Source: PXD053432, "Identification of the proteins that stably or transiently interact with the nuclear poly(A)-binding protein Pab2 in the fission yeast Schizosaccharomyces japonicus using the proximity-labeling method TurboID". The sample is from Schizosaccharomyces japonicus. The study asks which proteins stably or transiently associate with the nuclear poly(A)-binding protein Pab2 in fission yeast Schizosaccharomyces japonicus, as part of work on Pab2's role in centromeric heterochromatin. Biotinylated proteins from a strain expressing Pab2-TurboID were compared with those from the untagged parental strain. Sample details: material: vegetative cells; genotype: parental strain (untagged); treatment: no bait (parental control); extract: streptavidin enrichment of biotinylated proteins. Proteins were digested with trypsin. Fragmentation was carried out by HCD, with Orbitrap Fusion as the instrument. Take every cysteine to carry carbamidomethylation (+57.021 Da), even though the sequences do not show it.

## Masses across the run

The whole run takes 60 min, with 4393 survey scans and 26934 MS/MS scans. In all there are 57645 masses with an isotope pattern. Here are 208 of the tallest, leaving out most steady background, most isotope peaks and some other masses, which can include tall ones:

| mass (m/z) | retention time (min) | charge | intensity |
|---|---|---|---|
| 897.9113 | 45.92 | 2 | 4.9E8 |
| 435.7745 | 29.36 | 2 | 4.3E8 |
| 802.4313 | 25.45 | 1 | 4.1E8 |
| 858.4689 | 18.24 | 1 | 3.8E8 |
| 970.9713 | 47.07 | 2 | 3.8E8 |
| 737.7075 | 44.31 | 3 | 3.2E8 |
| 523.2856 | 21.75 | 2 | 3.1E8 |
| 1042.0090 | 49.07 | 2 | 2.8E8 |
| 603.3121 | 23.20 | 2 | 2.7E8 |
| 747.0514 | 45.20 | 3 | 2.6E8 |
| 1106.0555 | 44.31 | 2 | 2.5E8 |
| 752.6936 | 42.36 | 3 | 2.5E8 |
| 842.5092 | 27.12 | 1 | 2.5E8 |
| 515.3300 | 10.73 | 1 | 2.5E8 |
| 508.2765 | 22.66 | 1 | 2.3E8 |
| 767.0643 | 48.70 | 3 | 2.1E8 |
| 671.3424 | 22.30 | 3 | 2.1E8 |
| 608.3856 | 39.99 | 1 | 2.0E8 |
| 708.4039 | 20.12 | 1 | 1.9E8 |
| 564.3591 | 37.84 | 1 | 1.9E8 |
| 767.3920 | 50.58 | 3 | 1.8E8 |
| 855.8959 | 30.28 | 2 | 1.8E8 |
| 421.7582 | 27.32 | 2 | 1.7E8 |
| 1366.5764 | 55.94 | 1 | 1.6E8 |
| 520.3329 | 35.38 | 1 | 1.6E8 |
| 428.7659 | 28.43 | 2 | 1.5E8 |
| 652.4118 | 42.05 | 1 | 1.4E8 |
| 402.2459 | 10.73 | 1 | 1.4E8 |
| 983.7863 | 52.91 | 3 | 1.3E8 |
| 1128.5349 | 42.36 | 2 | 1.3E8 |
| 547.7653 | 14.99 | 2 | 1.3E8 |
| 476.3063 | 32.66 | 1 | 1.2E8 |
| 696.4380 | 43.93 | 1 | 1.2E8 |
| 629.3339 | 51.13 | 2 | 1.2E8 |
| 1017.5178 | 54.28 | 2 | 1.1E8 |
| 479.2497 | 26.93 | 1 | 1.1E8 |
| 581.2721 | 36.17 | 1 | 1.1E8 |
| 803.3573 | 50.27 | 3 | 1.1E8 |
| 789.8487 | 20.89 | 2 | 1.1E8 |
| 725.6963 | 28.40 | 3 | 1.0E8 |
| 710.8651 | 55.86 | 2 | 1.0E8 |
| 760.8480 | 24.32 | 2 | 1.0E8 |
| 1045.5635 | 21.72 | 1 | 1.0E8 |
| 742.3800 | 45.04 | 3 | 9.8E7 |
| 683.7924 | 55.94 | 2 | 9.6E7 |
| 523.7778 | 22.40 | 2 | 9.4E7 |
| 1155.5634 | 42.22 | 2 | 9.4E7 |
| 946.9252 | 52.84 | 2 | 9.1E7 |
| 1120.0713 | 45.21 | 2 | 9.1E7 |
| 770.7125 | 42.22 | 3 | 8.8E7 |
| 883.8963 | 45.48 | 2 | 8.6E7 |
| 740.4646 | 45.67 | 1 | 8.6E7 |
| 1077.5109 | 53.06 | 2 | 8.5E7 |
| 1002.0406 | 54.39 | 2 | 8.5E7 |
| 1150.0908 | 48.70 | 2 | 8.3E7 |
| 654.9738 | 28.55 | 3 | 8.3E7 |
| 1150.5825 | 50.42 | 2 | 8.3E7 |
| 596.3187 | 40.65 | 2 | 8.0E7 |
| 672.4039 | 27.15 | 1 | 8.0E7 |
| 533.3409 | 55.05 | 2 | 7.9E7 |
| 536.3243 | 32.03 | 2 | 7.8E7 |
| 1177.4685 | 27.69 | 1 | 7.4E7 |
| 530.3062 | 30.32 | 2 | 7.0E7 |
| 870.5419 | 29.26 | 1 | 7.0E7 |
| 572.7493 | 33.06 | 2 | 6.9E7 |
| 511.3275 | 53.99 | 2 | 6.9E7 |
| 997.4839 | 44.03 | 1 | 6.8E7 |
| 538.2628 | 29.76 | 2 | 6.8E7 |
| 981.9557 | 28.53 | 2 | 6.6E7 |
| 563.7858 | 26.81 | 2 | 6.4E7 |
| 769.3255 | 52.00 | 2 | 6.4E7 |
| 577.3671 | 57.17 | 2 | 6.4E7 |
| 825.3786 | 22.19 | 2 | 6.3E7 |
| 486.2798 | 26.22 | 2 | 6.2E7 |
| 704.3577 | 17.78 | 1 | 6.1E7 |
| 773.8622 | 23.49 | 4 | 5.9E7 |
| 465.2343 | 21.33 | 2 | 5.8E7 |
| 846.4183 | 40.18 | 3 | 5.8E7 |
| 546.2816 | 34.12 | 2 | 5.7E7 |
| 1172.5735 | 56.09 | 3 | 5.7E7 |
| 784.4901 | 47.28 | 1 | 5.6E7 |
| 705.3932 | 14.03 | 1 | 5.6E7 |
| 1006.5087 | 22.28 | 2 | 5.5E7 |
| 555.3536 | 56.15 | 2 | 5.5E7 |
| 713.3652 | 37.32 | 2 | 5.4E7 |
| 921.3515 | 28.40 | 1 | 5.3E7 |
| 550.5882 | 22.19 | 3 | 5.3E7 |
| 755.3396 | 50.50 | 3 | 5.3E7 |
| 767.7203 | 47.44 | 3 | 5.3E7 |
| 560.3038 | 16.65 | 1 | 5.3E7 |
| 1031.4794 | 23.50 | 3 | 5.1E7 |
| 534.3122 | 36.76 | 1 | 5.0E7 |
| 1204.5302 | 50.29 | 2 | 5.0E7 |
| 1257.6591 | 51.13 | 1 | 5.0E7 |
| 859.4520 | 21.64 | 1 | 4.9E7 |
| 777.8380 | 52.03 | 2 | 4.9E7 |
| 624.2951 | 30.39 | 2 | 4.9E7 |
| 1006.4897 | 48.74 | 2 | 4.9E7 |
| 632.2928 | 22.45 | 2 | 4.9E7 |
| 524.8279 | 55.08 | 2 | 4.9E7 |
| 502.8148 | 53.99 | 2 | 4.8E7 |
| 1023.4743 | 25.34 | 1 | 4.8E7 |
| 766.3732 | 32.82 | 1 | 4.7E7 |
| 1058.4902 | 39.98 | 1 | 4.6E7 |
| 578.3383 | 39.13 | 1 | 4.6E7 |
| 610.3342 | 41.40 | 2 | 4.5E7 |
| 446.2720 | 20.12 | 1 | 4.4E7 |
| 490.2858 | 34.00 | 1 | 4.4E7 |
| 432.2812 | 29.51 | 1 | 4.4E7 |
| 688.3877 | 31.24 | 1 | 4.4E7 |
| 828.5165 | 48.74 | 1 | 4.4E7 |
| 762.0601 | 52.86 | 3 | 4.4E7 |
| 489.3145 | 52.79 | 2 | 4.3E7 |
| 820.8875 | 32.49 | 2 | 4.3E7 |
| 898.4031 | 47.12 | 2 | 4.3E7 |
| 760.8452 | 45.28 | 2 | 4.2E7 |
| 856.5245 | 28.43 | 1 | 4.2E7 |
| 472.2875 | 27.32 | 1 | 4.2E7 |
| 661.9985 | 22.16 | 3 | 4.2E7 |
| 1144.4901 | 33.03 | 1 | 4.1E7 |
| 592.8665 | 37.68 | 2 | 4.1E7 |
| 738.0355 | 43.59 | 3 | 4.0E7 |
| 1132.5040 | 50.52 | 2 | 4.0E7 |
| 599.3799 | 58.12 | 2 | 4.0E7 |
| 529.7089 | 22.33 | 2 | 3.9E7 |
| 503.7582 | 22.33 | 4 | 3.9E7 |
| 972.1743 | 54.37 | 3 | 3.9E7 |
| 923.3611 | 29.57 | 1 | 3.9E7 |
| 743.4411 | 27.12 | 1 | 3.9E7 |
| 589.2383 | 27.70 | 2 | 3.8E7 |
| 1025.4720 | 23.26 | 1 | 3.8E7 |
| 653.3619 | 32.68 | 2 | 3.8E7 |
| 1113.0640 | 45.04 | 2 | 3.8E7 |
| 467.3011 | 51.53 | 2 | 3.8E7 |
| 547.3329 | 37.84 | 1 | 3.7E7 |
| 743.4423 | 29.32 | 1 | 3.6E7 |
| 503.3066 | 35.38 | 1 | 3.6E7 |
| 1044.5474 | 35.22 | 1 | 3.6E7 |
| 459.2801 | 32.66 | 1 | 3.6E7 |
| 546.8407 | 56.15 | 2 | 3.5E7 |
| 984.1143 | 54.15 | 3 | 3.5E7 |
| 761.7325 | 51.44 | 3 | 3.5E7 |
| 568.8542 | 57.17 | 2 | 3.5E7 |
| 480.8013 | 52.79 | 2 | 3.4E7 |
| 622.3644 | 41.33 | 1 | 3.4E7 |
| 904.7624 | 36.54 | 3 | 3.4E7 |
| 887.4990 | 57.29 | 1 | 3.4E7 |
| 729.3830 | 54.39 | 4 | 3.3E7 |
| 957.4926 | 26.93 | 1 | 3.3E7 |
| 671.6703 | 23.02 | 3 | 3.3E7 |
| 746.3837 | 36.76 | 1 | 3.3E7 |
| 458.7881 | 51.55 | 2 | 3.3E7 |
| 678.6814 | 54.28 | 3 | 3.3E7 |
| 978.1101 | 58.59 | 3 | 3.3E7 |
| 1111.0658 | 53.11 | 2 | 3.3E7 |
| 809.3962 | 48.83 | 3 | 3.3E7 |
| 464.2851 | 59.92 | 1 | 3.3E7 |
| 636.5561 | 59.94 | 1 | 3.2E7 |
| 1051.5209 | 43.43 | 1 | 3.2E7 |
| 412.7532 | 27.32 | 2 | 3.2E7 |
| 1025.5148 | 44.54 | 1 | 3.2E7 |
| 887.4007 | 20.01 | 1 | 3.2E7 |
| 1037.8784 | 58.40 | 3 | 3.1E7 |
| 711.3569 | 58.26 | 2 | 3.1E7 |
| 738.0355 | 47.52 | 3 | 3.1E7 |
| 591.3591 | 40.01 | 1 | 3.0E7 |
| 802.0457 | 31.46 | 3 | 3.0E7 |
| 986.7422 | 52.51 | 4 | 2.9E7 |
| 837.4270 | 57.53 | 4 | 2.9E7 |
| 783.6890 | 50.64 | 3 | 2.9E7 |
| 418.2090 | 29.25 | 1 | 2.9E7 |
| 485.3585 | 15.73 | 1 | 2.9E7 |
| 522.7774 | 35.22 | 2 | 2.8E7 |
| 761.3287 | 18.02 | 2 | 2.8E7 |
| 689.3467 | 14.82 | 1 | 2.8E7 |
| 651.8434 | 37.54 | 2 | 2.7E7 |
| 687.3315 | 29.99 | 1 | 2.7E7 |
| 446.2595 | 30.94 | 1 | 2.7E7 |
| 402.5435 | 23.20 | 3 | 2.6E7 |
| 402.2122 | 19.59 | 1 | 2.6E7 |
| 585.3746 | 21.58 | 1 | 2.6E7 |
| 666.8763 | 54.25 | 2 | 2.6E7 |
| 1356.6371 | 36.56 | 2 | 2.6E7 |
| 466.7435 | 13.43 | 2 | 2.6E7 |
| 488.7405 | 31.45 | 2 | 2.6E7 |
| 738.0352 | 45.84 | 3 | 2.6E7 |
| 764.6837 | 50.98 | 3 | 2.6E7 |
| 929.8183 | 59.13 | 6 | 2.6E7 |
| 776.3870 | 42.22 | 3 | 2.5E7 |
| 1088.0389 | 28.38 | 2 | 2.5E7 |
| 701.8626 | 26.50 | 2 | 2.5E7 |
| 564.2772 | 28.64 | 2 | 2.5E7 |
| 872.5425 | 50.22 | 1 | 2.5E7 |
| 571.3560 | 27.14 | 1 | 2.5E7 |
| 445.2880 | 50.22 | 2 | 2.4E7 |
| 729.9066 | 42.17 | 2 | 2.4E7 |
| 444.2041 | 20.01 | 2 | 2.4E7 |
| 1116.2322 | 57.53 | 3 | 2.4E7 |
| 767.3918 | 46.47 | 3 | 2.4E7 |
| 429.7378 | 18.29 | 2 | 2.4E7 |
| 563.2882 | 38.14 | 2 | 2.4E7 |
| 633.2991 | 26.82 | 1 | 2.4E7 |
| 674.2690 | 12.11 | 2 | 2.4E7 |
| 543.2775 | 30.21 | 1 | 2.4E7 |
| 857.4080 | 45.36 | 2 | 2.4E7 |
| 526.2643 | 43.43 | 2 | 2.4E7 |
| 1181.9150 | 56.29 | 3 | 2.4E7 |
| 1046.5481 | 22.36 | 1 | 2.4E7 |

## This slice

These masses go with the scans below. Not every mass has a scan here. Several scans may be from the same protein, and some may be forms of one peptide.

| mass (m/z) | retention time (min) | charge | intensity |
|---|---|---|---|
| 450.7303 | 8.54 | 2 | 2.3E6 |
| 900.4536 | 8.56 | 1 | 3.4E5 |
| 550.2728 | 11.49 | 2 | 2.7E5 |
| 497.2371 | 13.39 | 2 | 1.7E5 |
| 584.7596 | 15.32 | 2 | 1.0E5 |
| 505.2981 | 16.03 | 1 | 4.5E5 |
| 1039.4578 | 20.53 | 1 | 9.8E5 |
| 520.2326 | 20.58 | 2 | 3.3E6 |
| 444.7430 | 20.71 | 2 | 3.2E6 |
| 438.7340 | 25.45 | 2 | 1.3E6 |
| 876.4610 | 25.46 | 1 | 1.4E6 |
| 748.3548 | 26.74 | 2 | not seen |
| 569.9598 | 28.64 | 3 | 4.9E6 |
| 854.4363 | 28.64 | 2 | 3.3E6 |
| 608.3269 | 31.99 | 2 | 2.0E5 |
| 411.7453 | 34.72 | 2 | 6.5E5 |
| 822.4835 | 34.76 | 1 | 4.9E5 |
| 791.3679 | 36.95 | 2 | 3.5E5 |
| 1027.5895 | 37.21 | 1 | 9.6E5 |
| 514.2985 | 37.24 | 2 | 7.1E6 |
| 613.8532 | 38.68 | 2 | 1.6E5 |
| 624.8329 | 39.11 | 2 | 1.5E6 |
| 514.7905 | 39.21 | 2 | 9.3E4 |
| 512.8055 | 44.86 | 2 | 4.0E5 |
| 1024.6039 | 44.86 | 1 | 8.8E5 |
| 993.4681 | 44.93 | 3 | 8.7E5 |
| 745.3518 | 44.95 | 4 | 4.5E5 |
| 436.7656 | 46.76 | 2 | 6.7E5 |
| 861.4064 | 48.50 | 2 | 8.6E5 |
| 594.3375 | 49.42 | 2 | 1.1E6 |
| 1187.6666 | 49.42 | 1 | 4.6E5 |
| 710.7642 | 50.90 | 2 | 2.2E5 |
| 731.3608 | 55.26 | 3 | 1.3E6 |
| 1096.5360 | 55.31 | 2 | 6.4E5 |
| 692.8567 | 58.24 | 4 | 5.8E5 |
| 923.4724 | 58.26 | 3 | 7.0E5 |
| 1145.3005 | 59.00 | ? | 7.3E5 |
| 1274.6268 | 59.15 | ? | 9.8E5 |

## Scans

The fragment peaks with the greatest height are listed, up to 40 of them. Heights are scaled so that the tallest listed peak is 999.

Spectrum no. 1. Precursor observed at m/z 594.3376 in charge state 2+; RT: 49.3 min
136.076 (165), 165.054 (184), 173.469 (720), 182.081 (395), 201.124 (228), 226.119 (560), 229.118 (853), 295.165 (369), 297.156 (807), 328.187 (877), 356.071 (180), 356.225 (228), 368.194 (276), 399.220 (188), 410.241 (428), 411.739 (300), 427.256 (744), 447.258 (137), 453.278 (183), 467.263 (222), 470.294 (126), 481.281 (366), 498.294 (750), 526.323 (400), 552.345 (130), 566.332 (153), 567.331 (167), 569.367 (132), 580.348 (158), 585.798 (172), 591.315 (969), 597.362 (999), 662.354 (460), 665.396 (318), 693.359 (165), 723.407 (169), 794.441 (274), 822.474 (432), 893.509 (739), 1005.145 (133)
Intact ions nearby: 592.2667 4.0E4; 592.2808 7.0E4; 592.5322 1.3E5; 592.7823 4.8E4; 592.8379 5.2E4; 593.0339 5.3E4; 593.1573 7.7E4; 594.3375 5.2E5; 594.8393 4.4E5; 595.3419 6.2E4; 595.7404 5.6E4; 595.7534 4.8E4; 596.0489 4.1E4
Peptide: VEVVVAPQALY, probability 99%
Protein: Triosephosphate isomerase (tpi1, B6K664)
Peaks accounted for: b6 (597.362), y5 (591.315), b3 (328.187), b2 (229.118), int(APQ) (297.156), b4 (427.256), b9 (893.509), int(PQ) (226.119), y6 (662.354), b8 (822.474), int(PQAL) (410.241), b5 (526.323), y1 (182.081), y2 (295.165), int(APQA) (368.194), a2 (201.124), imm(Y) (136.076), a6 (569.367)

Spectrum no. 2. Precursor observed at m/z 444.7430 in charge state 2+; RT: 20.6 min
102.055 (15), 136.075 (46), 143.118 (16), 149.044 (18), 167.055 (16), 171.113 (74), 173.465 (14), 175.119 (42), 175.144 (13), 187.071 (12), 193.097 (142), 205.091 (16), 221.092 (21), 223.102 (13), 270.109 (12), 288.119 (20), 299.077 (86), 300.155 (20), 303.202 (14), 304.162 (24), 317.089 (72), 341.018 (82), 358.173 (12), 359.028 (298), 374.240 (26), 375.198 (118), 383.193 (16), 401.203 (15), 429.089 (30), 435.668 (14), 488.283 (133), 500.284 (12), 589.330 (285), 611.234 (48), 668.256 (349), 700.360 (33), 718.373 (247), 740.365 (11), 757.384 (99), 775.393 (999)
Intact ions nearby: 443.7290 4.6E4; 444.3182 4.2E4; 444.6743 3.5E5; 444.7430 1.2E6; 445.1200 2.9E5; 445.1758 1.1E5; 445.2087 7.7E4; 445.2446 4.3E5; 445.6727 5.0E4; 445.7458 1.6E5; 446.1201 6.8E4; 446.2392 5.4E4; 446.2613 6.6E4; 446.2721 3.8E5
Peptide: IGETLAER, probability 99%
Protein: Triosephosphate isomerase (tpi1, B6K664)
Peaks accounted for: y7 (775.393), y5 (589.330), y6 (718.373), y4 (488.283), y3 (375.198), y7-H2O (757.384), b2 (171.113), y1 (175.119), y6-H2O (700.360), y2 (304.162), b3 (300.155), int(GET) (288.119), b4-H2O (383.193), a2 (143.118), b4 (401.203), imm(E) (102.055), y3-NH3 (358.173), int(GE) (187.071), int(GET-H2O) (270.109)

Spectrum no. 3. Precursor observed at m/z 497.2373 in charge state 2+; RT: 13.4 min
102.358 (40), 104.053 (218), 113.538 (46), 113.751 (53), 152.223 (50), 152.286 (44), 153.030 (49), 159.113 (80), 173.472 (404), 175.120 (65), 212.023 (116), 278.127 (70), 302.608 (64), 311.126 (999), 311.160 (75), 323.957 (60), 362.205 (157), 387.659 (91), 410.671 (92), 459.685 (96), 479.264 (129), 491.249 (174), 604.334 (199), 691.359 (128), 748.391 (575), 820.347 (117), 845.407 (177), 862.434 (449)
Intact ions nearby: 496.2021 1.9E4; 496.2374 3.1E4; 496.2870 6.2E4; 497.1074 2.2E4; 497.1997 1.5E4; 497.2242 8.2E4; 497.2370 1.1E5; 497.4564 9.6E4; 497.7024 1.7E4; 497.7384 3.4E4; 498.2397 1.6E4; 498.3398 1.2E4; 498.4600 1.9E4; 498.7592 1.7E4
Peptide: MNGSLESQK, probability 99%
Protein: Triosephosphate isomerase (tpi1, B6K664)
Peaks accounted for: y7 (748.391), y8 (862.434), imm(M) (104.053), y5 (604.334), y8-NH3 (845.407), y4 (491.249), y3 (362.205), y6 (691.359)

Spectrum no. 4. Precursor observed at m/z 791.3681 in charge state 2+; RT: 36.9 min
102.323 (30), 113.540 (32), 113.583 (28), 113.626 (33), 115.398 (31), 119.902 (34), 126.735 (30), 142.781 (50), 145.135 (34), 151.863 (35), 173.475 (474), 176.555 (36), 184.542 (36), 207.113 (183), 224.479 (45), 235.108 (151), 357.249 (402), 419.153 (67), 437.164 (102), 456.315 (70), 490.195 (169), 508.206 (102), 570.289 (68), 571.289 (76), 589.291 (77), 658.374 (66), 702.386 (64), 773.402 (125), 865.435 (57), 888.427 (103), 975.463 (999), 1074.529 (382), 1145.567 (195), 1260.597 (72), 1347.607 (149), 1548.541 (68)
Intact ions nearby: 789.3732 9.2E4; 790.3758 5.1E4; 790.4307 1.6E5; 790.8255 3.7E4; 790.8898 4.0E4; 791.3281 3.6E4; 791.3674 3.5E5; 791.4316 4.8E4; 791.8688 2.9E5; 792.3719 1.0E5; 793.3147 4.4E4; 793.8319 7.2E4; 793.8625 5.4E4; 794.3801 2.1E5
Peptide: SFSDAVSDDSDVPLK, probability 99%
Protein: DNA topoisomerase I (top1, B6JVY3)
Peaks accounted for: y9 (975.463), y3 (357.249), y10 (1074.529), y11 (1145.567), a2 (207.113), b5-H2O (490.195), b2 (235.108), y13 (1347.607), y7 (773.402), y8 (888.427), b5 (508.206), b4 (437.164), y12 (1260.597), y4 (456.315), b4-H2O (419.153), y6 (658.374)

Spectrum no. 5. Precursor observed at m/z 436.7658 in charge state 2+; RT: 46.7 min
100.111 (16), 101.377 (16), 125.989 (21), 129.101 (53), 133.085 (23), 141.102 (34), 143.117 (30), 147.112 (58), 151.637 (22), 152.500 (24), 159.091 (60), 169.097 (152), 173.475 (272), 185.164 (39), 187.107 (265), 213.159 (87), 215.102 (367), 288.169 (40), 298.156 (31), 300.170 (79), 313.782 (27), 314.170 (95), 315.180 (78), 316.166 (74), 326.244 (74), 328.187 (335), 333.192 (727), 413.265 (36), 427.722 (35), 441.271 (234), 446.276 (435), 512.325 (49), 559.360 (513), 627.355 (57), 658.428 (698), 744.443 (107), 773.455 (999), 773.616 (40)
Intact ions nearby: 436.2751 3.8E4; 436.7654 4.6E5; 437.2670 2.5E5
Peptide: AIELLWK, probability 45%; else anything else, probability 55%
Protein: Nucleoporin Nup157/170 (nup155, B6K135), if the peptide is right
Peaks accounted for: y2 (333.192), y4 (559.360), y3 (446.276), b3 (314.170), y2-H2O (315.180), y2-NH3 (316.166), imm(W) (159.091), y1 (147.112), y1-H2O (129.101)

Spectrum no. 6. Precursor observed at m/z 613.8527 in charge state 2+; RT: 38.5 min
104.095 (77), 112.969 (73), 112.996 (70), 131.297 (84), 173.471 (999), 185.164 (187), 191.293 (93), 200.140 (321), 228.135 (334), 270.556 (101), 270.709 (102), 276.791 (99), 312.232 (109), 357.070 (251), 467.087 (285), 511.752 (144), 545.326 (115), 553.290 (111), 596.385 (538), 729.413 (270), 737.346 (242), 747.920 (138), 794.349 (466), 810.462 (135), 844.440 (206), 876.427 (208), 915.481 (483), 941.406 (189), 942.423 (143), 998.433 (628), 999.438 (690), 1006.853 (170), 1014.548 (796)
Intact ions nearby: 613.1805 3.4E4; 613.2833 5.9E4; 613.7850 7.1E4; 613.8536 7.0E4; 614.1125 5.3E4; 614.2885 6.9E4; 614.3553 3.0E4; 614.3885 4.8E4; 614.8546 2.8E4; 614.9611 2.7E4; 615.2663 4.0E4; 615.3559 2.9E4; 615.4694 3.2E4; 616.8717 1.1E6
Peptide: IVVADGVTDPLK, probability 90%
Protein: anthranilate synthase (trp3, B6K2N8)
Peaks accounted for: y10 (1014.548), y9 (915.481), y7 (729.413), y8 (844.440), a2 (185.164), b3 (312.232)

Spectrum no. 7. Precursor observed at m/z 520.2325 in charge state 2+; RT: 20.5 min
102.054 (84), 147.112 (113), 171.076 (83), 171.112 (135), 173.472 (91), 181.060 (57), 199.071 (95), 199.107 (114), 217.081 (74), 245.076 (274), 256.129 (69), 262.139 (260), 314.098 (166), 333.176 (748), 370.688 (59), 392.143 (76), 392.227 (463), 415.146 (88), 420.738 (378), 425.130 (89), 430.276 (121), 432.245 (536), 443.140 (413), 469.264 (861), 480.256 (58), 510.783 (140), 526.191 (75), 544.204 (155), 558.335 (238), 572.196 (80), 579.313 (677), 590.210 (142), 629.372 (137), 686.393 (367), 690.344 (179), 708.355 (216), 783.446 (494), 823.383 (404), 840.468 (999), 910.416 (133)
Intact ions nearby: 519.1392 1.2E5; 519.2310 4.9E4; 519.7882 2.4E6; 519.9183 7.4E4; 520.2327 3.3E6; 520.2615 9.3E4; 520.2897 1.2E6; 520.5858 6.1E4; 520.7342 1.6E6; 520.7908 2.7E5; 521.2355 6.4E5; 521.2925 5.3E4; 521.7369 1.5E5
Peptide: ESDEFVADK, probability 99%
Protein: Triosephosphate isomerase (tpi1, B6K664)
Peaks accounted for: y3 (333.176), y5 (579.313), y4 (432.245), b4-H2O (443.140), y7 (823.383), int(DE) (245.076), y2 (262.139), y6 (708.355), y6-H2O (690.344), b3-H2O (314.098), b5-H2O (590.210), int(VA) (171.112), y8 (910.416), y1 (147.112), b2-H2O (199.071), a1 (102.054), int(DEF) (392.143), b2 (217.081)
Probable second peptide in the scan: TPGPGAQAALR/2 at m/z 519.79, with b2 (199.107), b3 (256.129), y4 (430.276), y5 (558.335), y6 (629.372), y7 (686.393), y8 (783.446), y9 (840.468)

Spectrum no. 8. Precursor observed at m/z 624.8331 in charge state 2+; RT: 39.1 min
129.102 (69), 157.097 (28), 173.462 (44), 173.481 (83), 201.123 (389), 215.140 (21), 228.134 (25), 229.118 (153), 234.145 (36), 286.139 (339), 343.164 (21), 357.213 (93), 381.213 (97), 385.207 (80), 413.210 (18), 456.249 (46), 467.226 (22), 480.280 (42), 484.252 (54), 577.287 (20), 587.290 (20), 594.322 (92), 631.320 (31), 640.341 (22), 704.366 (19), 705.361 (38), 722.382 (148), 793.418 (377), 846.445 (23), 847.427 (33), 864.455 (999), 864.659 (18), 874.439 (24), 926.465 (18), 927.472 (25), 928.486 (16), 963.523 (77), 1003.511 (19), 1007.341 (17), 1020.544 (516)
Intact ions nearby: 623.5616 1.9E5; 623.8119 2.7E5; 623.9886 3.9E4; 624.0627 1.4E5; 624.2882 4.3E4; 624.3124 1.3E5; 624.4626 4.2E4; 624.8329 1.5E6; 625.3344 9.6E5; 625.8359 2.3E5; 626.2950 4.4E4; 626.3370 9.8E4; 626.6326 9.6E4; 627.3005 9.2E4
Peptide: DIGVAAQNVFSK, probability 99%
Protein: Triosephosphate isomerase (tpi1, B6K664)
Peaks accounted for: y8 (864.455), y10 (1020.544), a2 (201.123), y7 (793.418), b3 (286.139), b2 (229.118), y6 (722.382), y3 (381.213), a4 (357.213), y5 (594.322), b4 (385.207), y9 (963.523), y1-H2O (129.102), b5 (456.249), y4 (480.280), y6-NH3 (705.361), y2 (234.145), y8-NH3 (847.427), int(GV) (157.097), int(GVA) (228.134), y8-H2O (846.445), y10-NH3 (1003.511), y6-H2O (704.366), int(AQNV) (413.210)

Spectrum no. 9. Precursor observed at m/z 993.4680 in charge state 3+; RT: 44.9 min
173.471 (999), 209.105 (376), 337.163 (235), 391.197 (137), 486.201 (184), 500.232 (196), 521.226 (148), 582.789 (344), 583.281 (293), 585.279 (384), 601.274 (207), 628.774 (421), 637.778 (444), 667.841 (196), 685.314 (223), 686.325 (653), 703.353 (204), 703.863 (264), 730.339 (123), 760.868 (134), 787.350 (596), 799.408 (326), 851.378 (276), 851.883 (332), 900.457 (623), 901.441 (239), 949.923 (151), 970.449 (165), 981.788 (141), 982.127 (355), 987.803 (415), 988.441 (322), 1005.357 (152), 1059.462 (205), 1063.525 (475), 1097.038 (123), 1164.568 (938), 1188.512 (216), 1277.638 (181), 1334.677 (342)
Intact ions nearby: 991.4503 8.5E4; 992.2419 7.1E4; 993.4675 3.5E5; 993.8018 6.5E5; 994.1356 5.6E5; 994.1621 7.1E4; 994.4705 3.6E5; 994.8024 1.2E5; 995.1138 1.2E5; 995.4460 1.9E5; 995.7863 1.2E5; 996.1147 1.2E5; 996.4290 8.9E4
Peptide: AHGAYTGENSAQSLADAGITYTLTGHSER, probability 99%
Protein: Triosephosphate isomerase (tpi1, B6K664)
Peaks accounted for: y10 (1164.568), y6 (686.325), y8 (900.457), b8 (787.350), y9 (1063.525), b13^2 (637.778), b13-H2O^2 (628.774), prec-NH3^3 (987.803), y5 (585.279), b2 (209.105), y10^2 (582.789), y12 (1334.677), b18^2 13C (851.883), y7 (799.408), b18^2 (851.378), b4 (337.163), b14-H2O^2 (685.314), b6 (601.274), b11 (1059.462), y13^2 (703.353), b5 (500.232), y12^2 (667.841), b10-NH3^2 (486.201), y11 (1277.638), b20-NH3^2 (949.923), b11-H2O^2 (521.226), y3 (391.197), y14^2 (760.868)

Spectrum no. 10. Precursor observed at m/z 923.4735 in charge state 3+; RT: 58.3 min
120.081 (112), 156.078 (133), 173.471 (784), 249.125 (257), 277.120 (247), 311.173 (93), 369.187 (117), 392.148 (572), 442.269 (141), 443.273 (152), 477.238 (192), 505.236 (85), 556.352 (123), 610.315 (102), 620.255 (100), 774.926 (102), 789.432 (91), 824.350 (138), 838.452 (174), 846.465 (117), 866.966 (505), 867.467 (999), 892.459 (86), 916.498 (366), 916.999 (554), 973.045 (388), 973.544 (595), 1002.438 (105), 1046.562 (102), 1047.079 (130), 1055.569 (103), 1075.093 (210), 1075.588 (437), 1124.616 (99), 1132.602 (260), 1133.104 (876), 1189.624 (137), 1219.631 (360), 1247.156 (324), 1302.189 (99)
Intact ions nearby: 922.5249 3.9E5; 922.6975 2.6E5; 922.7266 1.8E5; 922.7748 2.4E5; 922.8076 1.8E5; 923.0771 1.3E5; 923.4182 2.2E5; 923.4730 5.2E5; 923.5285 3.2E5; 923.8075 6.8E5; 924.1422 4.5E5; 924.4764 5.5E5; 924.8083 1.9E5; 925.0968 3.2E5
Peptide: FEDIDGFLVGGASLKPEFHNIINVH, probability 99%
Protein: Triosephosphate isomerase (tpi1, B6K664)
Peaks accounted for: y16^2 13C (867.467), y18^2 13C (973.544), b3 (392.148), y17^2 13C (916.999), y16^2 (866.966), y20^2 13C (1075.588), y18^2 (973.045), y17^2 (916.498), y10 (1219.631), y21^2 (1132.602), a2 (249.125), b2 (277.120), y20^2 (1075.093), a4 (477.238), y15^2 (838.452), b7 (824.350), y1 (156.078), y7 (846.465), y3 (369.187), imm(F) (120.081), y10^2 (610.315), y19^2 (1046.562), b5 (620.255), y24-H2O^2 (1302.189), b4 (505.236)

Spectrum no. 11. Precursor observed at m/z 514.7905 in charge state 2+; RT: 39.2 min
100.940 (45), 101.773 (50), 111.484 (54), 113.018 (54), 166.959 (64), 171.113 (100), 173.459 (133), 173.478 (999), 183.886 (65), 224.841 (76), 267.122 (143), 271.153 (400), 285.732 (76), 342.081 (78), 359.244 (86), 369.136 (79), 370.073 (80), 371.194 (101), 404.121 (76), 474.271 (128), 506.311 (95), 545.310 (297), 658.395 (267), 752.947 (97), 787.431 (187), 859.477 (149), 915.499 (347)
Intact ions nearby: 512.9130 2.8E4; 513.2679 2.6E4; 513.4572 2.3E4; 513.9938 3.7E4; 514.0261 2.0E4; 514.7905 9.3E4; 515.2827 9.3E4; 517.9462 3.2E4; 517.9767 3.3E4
Peptide: LGAQ(+0.98)IADALR, probability 99%
Protein: Triosephosphate isomerase (tpi1, B6K664)
Peaks accounted for: y9 (915.499), y5 (545.310), y6 (658.395), y7 (787.431), y4 (474.271), b4 (371.194), b2 (171.113), y3 (359.244)

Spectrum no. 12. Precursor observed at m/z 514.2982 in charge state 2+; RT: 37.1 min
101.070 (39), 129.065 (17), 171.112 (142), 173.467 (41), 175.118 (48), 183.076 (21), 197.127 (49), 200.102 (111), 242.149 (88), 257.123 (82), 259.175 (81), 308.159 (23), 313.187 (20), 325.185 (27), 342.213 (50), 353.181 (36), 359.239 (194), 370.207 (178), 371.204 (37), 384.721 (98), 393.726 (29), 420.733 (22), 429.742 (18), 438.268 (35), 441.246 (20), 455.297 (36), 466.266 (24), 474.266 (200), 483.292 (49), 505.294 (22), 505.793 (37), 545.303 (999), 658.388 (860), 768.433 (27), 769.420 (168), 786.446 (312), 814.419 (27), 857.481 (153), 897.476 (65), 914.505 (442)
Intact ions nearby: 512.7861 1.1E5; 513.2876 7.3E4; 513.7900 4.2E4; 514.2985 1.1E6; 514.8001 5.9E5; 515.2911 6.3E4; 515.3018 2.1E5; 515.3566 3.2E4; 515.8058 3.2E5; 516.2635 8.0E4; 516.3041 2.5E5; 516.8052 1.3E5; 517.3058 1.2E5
Compared with scan 11, this peptide measures about 0.98 Da lighter. Shared peaks include scan 11's b2, y3, y4, y5 and y6. Shifted by that mass: scan 11's b4 to 370.207, y7 to 786.446, y9 to 914.505.
Peptide: LGAQIADALR, probability 99%
Protein: Triosephosphate isomerase (tpi1, B6K664)
Peaks accounted for: y5 (545.303), y6 (658.388), y9 (914.505), y7 (786.446), y4 (474.266), y3 (359.239), b4 (370.207), y7-NH3 (769.420), y8 (857.481), b2 (171.112), int(AQ) (200.102), y7-H2O^2 (384.721), b3 (242.149), int(GAQ) (257.123), y9-NH3 (897.476), y3-NH3 (342.213), b5 (483.292), y1 (175.118), imm(Q) (101.070), a5 (455.297), b4-NH3 (353.181), y7^2 (393.726), y7-H2O (768.433), b5-NH3 (466.266), prec-H2O^2 (505.294), y8-NH3^2 (420.733), int(AQI) (313.187), int(GA) (129.065)

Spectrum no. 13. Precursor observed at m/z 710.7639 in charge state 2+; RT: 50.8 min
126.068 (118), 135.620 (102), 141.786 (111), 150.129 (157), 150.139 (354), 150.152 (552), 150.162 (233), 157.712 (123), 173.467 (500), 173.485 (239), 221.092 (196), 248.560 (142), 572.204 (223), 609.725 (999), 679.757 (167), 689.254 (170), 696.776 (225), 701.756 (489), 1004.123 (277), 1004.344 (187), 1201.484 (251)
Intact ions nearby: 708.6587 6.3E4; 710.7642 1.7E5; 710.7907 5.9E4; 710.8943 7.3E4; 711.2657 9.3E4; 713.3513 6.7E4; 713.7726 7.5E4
Peptide: no reliable match

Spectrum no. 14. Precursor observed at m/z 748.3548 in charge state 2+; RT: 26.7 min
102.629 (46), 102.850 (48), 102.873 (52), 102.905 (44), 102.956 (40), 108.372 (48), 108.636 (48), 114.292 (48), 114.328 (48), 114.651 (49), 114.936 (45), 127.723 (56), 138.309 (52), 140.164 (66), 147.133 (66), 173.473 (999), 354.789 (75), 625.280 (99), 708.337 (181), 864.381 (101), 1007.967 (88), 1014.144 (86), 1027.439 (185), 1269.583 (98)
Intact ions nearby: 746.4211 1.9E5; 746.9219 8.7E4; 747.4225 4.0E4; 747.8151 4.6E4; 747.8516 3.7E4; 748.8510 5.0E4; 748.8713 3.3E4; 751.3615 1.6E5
Peptide: no reliable match

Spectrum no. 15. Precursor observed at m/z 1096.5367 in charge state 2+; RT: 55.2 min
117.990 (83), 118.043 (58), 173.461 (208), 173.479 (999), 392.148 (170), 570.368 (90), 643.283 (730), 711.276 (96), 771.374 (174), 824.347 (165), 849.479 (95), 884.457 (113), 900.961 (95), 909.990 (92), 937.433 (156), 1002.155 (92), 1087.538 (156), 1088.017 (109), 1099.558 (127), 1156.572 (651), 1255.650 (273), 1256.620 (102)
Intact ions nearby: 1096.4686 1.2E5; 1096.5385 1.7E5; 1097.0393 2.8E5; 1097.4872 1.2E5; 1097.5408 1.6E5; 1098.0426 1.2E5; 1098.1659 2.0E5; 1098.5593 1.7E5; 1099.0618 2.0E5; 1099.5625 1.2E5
Relative to scan 10, the neutral mass is about 576.34 Da lighter. Shared peaks include that scan's b3 and b7. Moved by the same mass: that scan's y10 to 643.283 (y5 here).
Peptide: FEDIDGFLVGGASLKPEFHN, probability 90%
Protein: Triosephosphate isomerase (tpi1, B6K664)
Peaks accounted for: y5 (643.283), y11 (1156.572), y12 (1255.650), y6 (771.374), b3 (392.148), b7 (824.347), prec-H2O^2 (1087.538), b8 (937.433), y10 (1099.558), y7 (884.457), prec-NH3^2 (1088.017), y17^2 (900.961)

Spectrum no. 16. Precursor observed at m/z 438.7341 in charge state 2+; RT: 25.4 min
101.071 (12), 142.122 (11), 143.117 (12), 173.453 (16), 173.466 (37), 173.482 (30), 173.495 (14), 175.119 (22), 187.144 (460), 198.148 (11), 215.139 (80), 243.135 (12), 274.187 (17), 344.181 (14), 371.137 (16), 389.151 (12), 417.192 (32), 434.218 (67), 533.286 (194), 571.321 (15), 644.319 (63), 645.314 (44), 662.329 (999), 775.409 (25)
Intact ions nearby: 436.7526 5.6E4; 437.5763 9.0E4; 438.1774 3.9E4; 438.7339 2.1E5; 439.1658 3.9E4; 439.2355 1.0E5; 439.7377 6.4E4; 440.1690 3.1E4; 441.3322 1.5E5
Peptide: TIEVCVR, probability 99%
Protein: Triosephosphate isomerase (tpi1, B6K664)
Peaks accounted for: y5 (662.329), a2 (187.144), y4 (533.286), b2 (215.139), y3 (434.218), y5-H2O (644.319), y3-NH3 (417.192), y6 (775.409), y1 (175.119), y2 (274.187), int(EVC-H2O) (371.137), b3 (344.181), int(EVC) (389.151), int(IE) (243.135)

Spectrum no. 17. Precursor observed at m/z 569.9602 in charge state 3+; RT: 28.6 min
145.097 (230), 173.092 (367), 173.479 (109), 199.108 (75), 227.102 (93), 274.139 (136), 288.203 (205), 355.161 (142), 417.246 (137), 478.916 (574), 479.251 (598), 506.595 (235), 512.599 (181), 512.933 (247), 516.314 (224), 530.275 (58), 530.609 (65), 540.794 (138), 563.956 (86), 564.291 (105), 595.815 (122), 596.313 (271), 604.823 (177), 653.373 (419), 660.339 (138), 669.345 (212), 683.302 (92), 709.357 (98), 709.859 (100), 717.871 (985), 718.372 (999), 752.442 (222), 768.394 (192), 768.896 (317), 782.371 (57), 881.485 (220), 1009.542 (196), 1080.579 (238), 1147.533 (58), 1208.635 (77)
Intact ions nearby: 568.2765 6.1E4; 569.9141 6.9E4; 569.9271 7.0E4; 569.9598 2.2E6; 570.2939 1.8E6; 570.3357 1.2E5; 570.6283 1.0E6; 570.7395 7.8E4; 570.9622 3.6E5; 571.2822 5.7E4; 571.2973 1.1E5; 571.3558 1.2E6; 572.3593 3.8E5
Peptide: TATPEQAQEVHVEIR, probability 99%
Protein: Triosephosphate isomerase (tpi1, B6K664)
Peaks accounted for: y12^2 13C (718.372), y12^2 (717.871), y12^3 13C (479.251), y12^3 (478.916), y5 (653.373), b2 (173.092), y13^2 13C (768.896), y10-NH3^2 (596.313), y13^3 13C (512.933), y9 (1080.579), a2 (145.097), y4 (516.314), y6 (752.442), y7 (881.485), y11^2 (669.345), y2 (288.203), y8 (1009.542), y13^2 (768.394), y13^3 (512.599), y10^2 (604.823), int(PEQ) (355.161), y9^2 (540.794), y11-H2O^2 (660.339), y3 (417.246), b3 (274.139), y10-H2O^2 (595.815), prec-H2O^3 13C (564.291), y12-NH3^2 13C (709.859), y12-NH3^2 (709.357), int(PE) (227.102), int(PEQAQE) (683.302), prec-H2O^3 (563.956), y10 (1208.635), int(TP) (199.108)

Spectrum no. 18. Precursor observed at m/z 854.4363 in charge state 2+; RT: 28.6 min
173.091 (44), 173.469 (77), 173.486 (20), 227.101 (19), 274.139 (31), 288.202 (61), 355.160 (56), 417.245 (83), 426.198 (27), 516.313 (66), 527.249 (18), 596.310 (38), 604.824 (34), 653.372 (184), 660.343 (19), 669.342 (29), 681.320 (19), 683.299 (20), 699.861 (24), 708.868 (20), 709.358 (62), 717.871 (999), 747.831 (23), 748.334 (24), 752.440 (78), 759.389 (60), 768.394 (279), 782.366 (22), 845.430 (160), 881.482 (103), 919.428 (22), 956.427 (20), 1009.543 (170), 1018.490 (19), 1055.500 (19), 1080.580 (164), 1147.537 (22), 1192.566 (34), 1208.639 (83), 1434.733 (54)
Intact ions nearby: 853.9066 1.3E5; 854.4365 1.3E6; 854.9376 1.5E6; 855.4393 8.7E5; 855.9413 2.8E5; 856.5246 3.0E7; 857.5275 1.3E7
The same neutral mass as scan 17, at another charge and at about the same time. Shared peaks include that scan's y7, y8, y9, y10, y10^2, y11^2, y12^2 and y13^2.
Peptide: TATPEQAQEVHVEIR, probability 99%
Protein: Triosephosphate isomerase (tpi1, B6K664)
Peaks accounted for: y12^2 (717.871), y13^2 (768.394), y5 (653.372), y8 (1009.543), y9 (1080.580), prec-H2O^2 (845.430), y7 (881.482), y3 (417.245), y10 (1208.639), y6 (752.440), y4 (516.313), y12-NH3^2 (709.358), y2 (288.202), y13-H2O^2 (759.389), int(PEQ) (355.160), y12 (1434.733), b2 (173.091), y10-NH3^2 (596.310), b11 (1192.566), y10^2 (604.824), b3 (274.139), y11^2 (669.342), int(PEQA) (426.198), y12-H2O^2 (708.868), b9 (956.427), int(PEQAQE) (683.299), int(PE) (227.101), b10 (1055.500), y11-H2O^2 (660.343), b7-H2O (681.320)

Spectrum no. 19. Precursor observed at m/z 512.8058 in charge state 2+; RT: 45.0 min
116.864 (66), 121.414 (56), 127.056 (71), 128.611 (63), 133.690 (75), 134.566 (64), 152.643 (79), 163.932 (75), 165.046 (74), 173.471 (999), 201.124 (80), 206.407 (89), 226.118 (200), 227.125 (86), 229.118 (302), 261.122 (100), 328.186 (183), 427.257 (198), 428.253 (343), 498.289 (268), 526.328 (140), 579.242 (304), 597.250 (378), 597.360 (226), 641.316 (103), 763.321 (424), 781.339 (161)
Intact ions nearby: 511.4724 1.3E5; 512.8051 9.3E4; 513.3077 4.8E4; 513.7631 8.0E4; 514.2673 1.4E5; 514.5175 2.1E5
Against scan 1, this peptide measures about 163.06 Da lighter. The peaks in common include that scan's b2, b3, b4, b5 and b6. Shifted by that mass: scan 1's y5 to 428.253 (y4 here).
Peptide: VEVVVAPQAL, probability 99%
Protein: Triosephosphate isomerase (tpi1, B6K664)
Peaks accounted for: y4 (428.253), b2 (229.118), b6 (597.360), b4 (427.257), b3 (328.186), b5 (526.328), a2 (201.124)

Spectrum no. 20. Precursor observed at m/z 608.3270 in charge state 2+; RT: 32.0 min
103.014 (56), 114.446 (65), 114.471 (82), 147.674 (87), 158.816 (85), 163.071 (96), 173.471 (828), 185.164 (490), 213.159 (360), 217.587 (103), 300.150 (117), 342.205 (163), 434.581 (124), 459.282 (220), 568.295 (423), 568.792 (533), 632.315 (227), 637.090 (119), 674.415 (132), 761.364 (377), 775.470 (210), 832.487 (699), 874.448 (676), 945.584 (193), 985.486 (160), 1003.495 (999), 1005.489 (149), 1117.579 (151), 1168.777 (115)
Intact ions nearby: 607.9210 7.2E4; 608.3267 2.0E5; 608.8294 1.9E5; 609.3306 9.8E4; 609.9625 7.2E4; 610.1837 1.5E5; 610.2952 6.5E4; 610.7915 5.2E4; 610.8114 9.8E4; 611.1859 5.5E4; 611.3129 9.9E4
Peptide: VLEIEEEQVK, probability 90%
Protein: T-complex protein 1 subunit gamma (cct3, B6K4K7)
Peaks accounted for: y8 (1003.495), y7 (874.448), a2 (185.164), y6 (761.364), b2 (213.159), y5 (632.315), b3 (342.205), y8-H2O (985.486)

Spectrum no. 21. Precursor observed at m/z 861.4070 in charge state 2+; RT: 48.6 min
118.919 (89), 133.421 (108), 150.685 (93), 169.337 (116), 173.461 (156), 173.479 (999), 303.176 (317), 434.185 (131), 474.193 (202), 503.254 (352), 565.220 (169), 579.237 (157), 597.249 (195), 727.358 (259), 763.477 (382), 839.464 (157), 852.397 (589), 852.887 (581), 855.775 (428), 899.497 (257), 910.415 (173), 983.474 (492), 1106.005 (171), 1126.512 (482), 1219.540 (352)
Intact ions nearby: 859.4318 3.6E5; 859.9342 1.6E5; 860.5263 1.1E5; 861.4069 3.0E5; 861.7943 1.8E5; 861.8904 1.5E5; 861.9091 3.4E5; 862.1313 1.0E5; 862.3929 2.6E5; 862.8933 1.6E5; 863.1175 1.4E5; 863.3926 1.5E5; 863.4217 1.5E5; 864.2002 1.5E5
Peptide: unidentified

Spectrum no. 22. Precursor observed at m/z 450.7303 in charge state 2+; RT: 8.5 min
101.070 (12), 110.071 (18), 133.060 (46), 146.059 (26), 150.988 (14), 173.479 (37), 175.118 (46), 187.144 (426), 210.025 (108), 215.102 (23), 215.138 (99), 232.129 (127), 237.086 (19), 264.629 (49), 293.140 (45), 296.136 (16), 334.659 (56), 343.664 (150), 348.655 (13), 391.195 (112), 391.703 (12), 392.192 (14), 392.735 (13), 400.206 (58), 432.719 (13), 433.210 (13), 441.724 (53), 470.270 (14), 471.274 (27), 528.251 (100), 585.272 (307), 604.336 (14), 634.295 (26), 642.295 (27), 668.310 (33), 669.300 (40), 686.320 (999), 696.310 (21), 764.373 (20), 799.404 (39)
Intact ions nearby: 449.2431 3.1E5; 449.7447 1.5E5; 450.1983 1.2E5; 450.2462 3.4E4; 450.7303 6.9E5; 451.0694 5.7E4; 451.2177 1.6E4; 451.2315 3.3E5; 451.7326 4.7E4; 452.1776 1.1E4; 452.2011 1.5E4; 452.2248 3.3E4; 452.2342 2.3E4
Compared with scan 9, the neutral mass is about 2077.94 Da lighter. The peaks in common include that scan's y3, y5, y6 and y7.
Peptide: TLTGHSER, probability 99%
Protein: Triosephosphate isomerase (tpi1, B6K664)
Peaks accounted for: y6 (686.320), a2 (187.144), y5 (585.272), y6^2 (343.664), y3 (391.195), y4 (528.251), b2 (215.138), y7^2 (400.206), y6-H2O^2 (334.659), prec-H2O^2 (441.724), y4^2 (264.629), y1 (175.118), y5^2 (293.140), y6-NH3 (669.300), y7 (799.404), y6-H2O (668.310), imm(H) (110.071), int(TGH) (296.136)

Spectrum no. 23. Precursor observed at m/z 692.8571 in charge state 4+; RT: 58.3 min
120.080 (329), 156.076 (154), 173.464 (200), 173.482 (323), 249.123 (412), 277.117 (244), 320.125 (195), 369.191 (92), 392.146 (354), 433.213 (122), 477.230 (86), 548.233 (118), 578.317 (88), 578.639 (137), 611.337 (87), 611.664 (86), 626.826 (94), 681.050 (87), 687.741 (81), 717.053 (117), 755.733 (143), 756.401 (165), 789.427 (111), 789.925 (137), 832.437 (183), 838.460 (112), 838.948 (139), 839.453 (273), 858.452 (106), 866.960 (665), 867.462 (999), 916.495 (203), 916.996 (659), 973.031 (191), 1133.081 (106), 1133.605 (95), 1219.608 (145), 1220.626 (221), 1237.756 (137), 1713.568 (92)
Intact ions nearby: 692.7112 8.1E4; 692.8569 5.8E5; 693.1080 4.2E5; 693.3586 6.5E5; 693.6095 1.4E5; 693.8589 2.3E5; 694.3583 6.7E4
Same neutral mass as scan 10, in a different charge state and at about the same time. The peaks in common include scan 10's b3, y1, y3, y10, y15^2, y16^2, y17^2 and y18^2.
Peptide: FEDIDGFLVGGASLKPEFHNIINVH, probability 90%
Protein: Triosephosphate isomerase (tpi1, B6K664)
Peaks accounted for: y16^2 13C (867.462), y16^2 (866.960), a2 (249.123), b3 (392.146), imm(F) (120.080), b2 (277.117), y17^2 (916.495), int(DGF) (320.125), y18^2 (973.031), y1 (156.076), y10 (1219.608), y20^3 (717.053), y15^2 (838.460), y16-NH3^2 (858.452), y3 (369.191), y16^3 (578.317), y17^3 (611.337)

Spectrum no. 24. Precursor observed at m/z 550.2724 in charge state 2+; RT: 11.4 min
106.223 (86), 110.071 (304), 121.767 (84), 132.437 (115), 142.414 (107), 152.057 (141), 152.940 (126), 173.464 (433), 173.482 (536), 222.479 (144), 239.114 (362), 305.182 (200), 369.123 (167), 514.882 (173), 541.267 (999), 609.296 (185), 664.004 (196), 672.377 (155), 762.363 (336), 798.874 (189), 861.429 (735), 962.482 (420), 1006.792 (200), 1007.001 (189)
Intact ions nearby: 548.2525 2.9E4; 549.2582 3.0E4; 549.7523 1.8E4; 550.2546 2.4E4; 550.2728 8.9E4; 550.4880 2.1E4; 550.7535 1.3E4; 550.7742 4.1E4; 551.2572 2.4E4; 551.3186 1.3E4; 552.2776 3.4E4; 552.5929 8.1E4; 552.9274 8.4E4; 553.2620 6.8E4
Peptide: HTVGVDGETGK, probability 99%
Protein: T-complex protein 1 subunit gamma (cct3, B6K4K7)
Peaks accounted for: prec-H2O^2 (541.267), y9 (861.429), y10 (962.482), b2 (239.114), y8 (762.363), imm(H) (110.071), y3 (305.182), b6 (609.296)

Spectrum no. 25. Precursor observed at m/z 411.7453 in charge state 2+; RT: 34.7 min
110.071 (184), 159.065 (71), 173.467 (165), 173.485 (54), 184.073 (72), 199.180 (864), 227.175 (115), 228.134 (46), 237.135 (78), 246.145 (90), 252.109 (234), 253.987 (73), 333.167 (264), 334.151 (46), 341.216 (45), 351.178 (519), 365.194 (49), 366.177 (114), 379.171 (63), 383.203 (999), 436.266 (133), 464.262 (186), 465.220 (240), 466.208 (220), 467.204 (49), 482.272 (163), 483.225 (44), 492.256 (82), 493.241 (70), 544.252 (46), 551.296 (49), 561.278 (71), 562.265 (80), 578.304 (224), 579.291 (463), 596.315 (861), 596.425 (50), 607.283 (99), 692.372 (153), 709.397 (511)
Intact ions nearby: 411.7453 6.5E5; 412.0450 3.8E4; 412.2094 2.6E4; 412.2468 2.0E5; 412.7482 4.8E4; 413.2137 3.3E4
Peptide: IINVHNL, probability 99%
Protein: Triosephosphate isomerase (tpi1, B6K664)
Peaks accounted for: y3 (383.203), a2 (199.180), y5 (596.315), int(NVH) (351.178), y6 (709.397), y5-NH3 (579.291), int(NVHN) (465.220), int(HN) (252.109), y4-H2O (464.262), imm(H) (110.071), y4 (482.272), y6-NH3 (692.372), b2 (227.175), y3-NH3 (366.177), y2 (246.145), int(VH) (237.135), y3-H2O (365.194), y2-H2O (228.134), b3 (341.216)

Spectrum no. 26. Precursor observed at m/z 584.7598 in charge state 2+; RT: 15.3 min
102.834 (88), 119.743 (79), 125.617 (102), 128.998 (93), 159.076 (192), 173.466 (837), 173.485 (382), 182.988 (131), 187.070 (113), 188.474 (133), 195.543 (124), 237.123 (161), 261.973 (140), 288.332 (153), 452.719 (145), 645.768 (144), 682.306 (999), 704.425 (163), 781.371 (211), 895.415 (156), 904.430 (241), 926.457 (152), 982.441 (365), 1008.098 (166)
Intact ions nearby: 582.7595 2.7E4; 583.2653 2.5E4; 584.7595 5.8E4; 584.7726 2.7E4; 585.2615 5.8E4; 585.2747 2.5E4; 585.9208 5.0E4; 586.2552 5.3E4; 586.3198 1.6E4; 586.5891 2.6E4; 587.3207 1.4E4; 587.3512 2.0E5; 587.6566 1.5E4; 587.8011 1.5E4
Peptide: GESNVGEEGYK, probability 90%
Protein: anthranilate synthase (trp3, B6K2N8)
Peaks accounted for: y6 (682.306), y9 (982.441), y7 (781.371), a2 (159.076), y8 (895.415), b2 (187.070)

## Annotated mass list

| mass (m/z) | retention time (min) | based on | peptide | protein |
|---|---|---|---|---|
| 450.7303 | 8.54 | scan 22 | TLTGHSER | tpi1 |
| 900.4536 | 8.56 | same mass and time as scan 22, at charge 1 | TLTGHSER | tpi1 |
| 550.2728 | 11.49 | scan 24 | HTVGVDGETGK | cct3 |
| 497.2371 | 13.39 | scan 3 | MNGSLESQK | tpi1 |
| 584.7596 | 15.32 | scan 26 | GESNVGEEGYK | trp3 |
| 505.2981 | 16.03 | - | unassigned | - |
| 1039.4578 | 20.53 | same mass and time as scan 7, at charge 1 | ESDEFVADK | tpi1 |
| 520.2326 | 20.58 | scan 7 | ESDEFVADK | tpi1 |
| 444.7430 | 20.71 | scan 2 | IGETLAER | tpi1 |
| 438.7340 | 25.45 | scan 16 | TIEVCVR | tpi1 |
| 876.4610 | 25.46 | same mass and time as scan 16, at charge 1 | TIEVCVR | tpi1 |
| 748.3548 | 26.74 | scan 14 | unassigned | - |
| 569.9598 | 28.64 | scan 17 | TATPEQAQEVHVEIR | tpi1 |
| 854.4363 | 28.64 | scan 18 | TATPEQAQEVHVEIR | tpi1 |
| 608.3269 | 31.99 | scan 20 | VLEIEEEQVK | cct3 |
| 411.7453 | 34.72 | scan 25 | IINVHNL | tpi1 |
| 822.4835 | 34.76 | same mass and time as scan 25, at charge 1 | IINVHNL | tpi1 |
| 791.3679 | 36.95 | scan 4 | SFSDAVSDDSDVPLK | top1 |
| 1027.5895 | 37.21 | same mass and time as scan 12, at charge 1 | LGAQIADALR | tpi1 |
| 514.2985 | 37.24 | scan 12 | LGAQIADALR | tpi1 |
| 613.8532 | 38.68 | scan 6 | IVVADGVTDPLK | trp3 |
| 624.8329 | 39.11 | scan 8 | DIGVAAQNVFSK | tpi1 |
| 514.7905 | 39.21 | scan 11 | LGAQ(+0.98)IADALR | tpi1 |
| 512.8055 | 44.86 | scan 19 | VEVVVAPQAL | tpi1 |
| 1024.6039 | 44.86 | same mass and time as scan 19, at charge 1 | VEVVVAPQAL | tpi1 |
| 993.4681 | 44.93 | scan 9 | AHGAYTGENSAQSLADAGITYTLTGHSER | tpi1 |
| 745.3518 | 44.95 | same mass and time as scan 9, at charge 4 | AHGAYTGENSAQSLADAGITYTLTGHSER | tpi1 |
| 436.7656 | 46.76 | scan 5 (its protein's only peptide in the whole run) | AIELLWK (only a guess) | nup155, if the peptide is right (rests on one peptide) |
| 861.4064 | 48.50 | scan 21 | unassigned | - |
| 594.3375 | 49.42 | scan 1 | VEVVVAPQALY | tpi1 |
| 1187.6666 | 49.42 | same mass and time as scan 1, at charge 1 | VEVVVAPQALY | tpi1 |
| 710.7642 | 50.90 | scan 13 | unassigned | - |
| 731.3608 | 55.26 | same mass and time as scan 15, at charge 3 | FEDIDGFLVGGASLKPEFHN | tpi1 |
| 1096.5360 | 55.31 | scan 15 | FEDIDGFLVGGASLKPEFHN | tpi1 |
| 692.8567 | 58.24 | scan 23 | FEDIDGFLVGGASLKPEFHNIINVH | tpi1 |
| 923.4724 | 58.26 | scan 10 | FEDIDGFLVGGASLKPEFHNIINVH | tpi1 |
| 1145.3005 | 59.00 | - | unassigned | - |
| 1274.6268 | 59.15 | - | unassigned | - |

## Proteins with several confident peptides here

- Scans 1, 2, 3, 7, 8, 9, 10, 11, 12, 15, 16, 17, 18, 19, 22, 23 and 25: 14 peptides of Triosephosphate isomerase (tpi1, B6K664). These scans cover residues 13-21, 37-47, 58-98, 104-112, 127-134, 139-145, 175-189, 196-205 and 223-249 of its 249 residues.
- Scans 6 and 26: 2 peptides of anthranilate synthase (trp3, B6K2N8). These scans cover residues 74-85 and 209-219 of its 489 residues.
- Scans 20 and 24: 2 peptides of T-complex protein 1 subunit gamma (cct3, B6K4K7). These scans cover residues 265-274 and 473-483 of its 528 residues.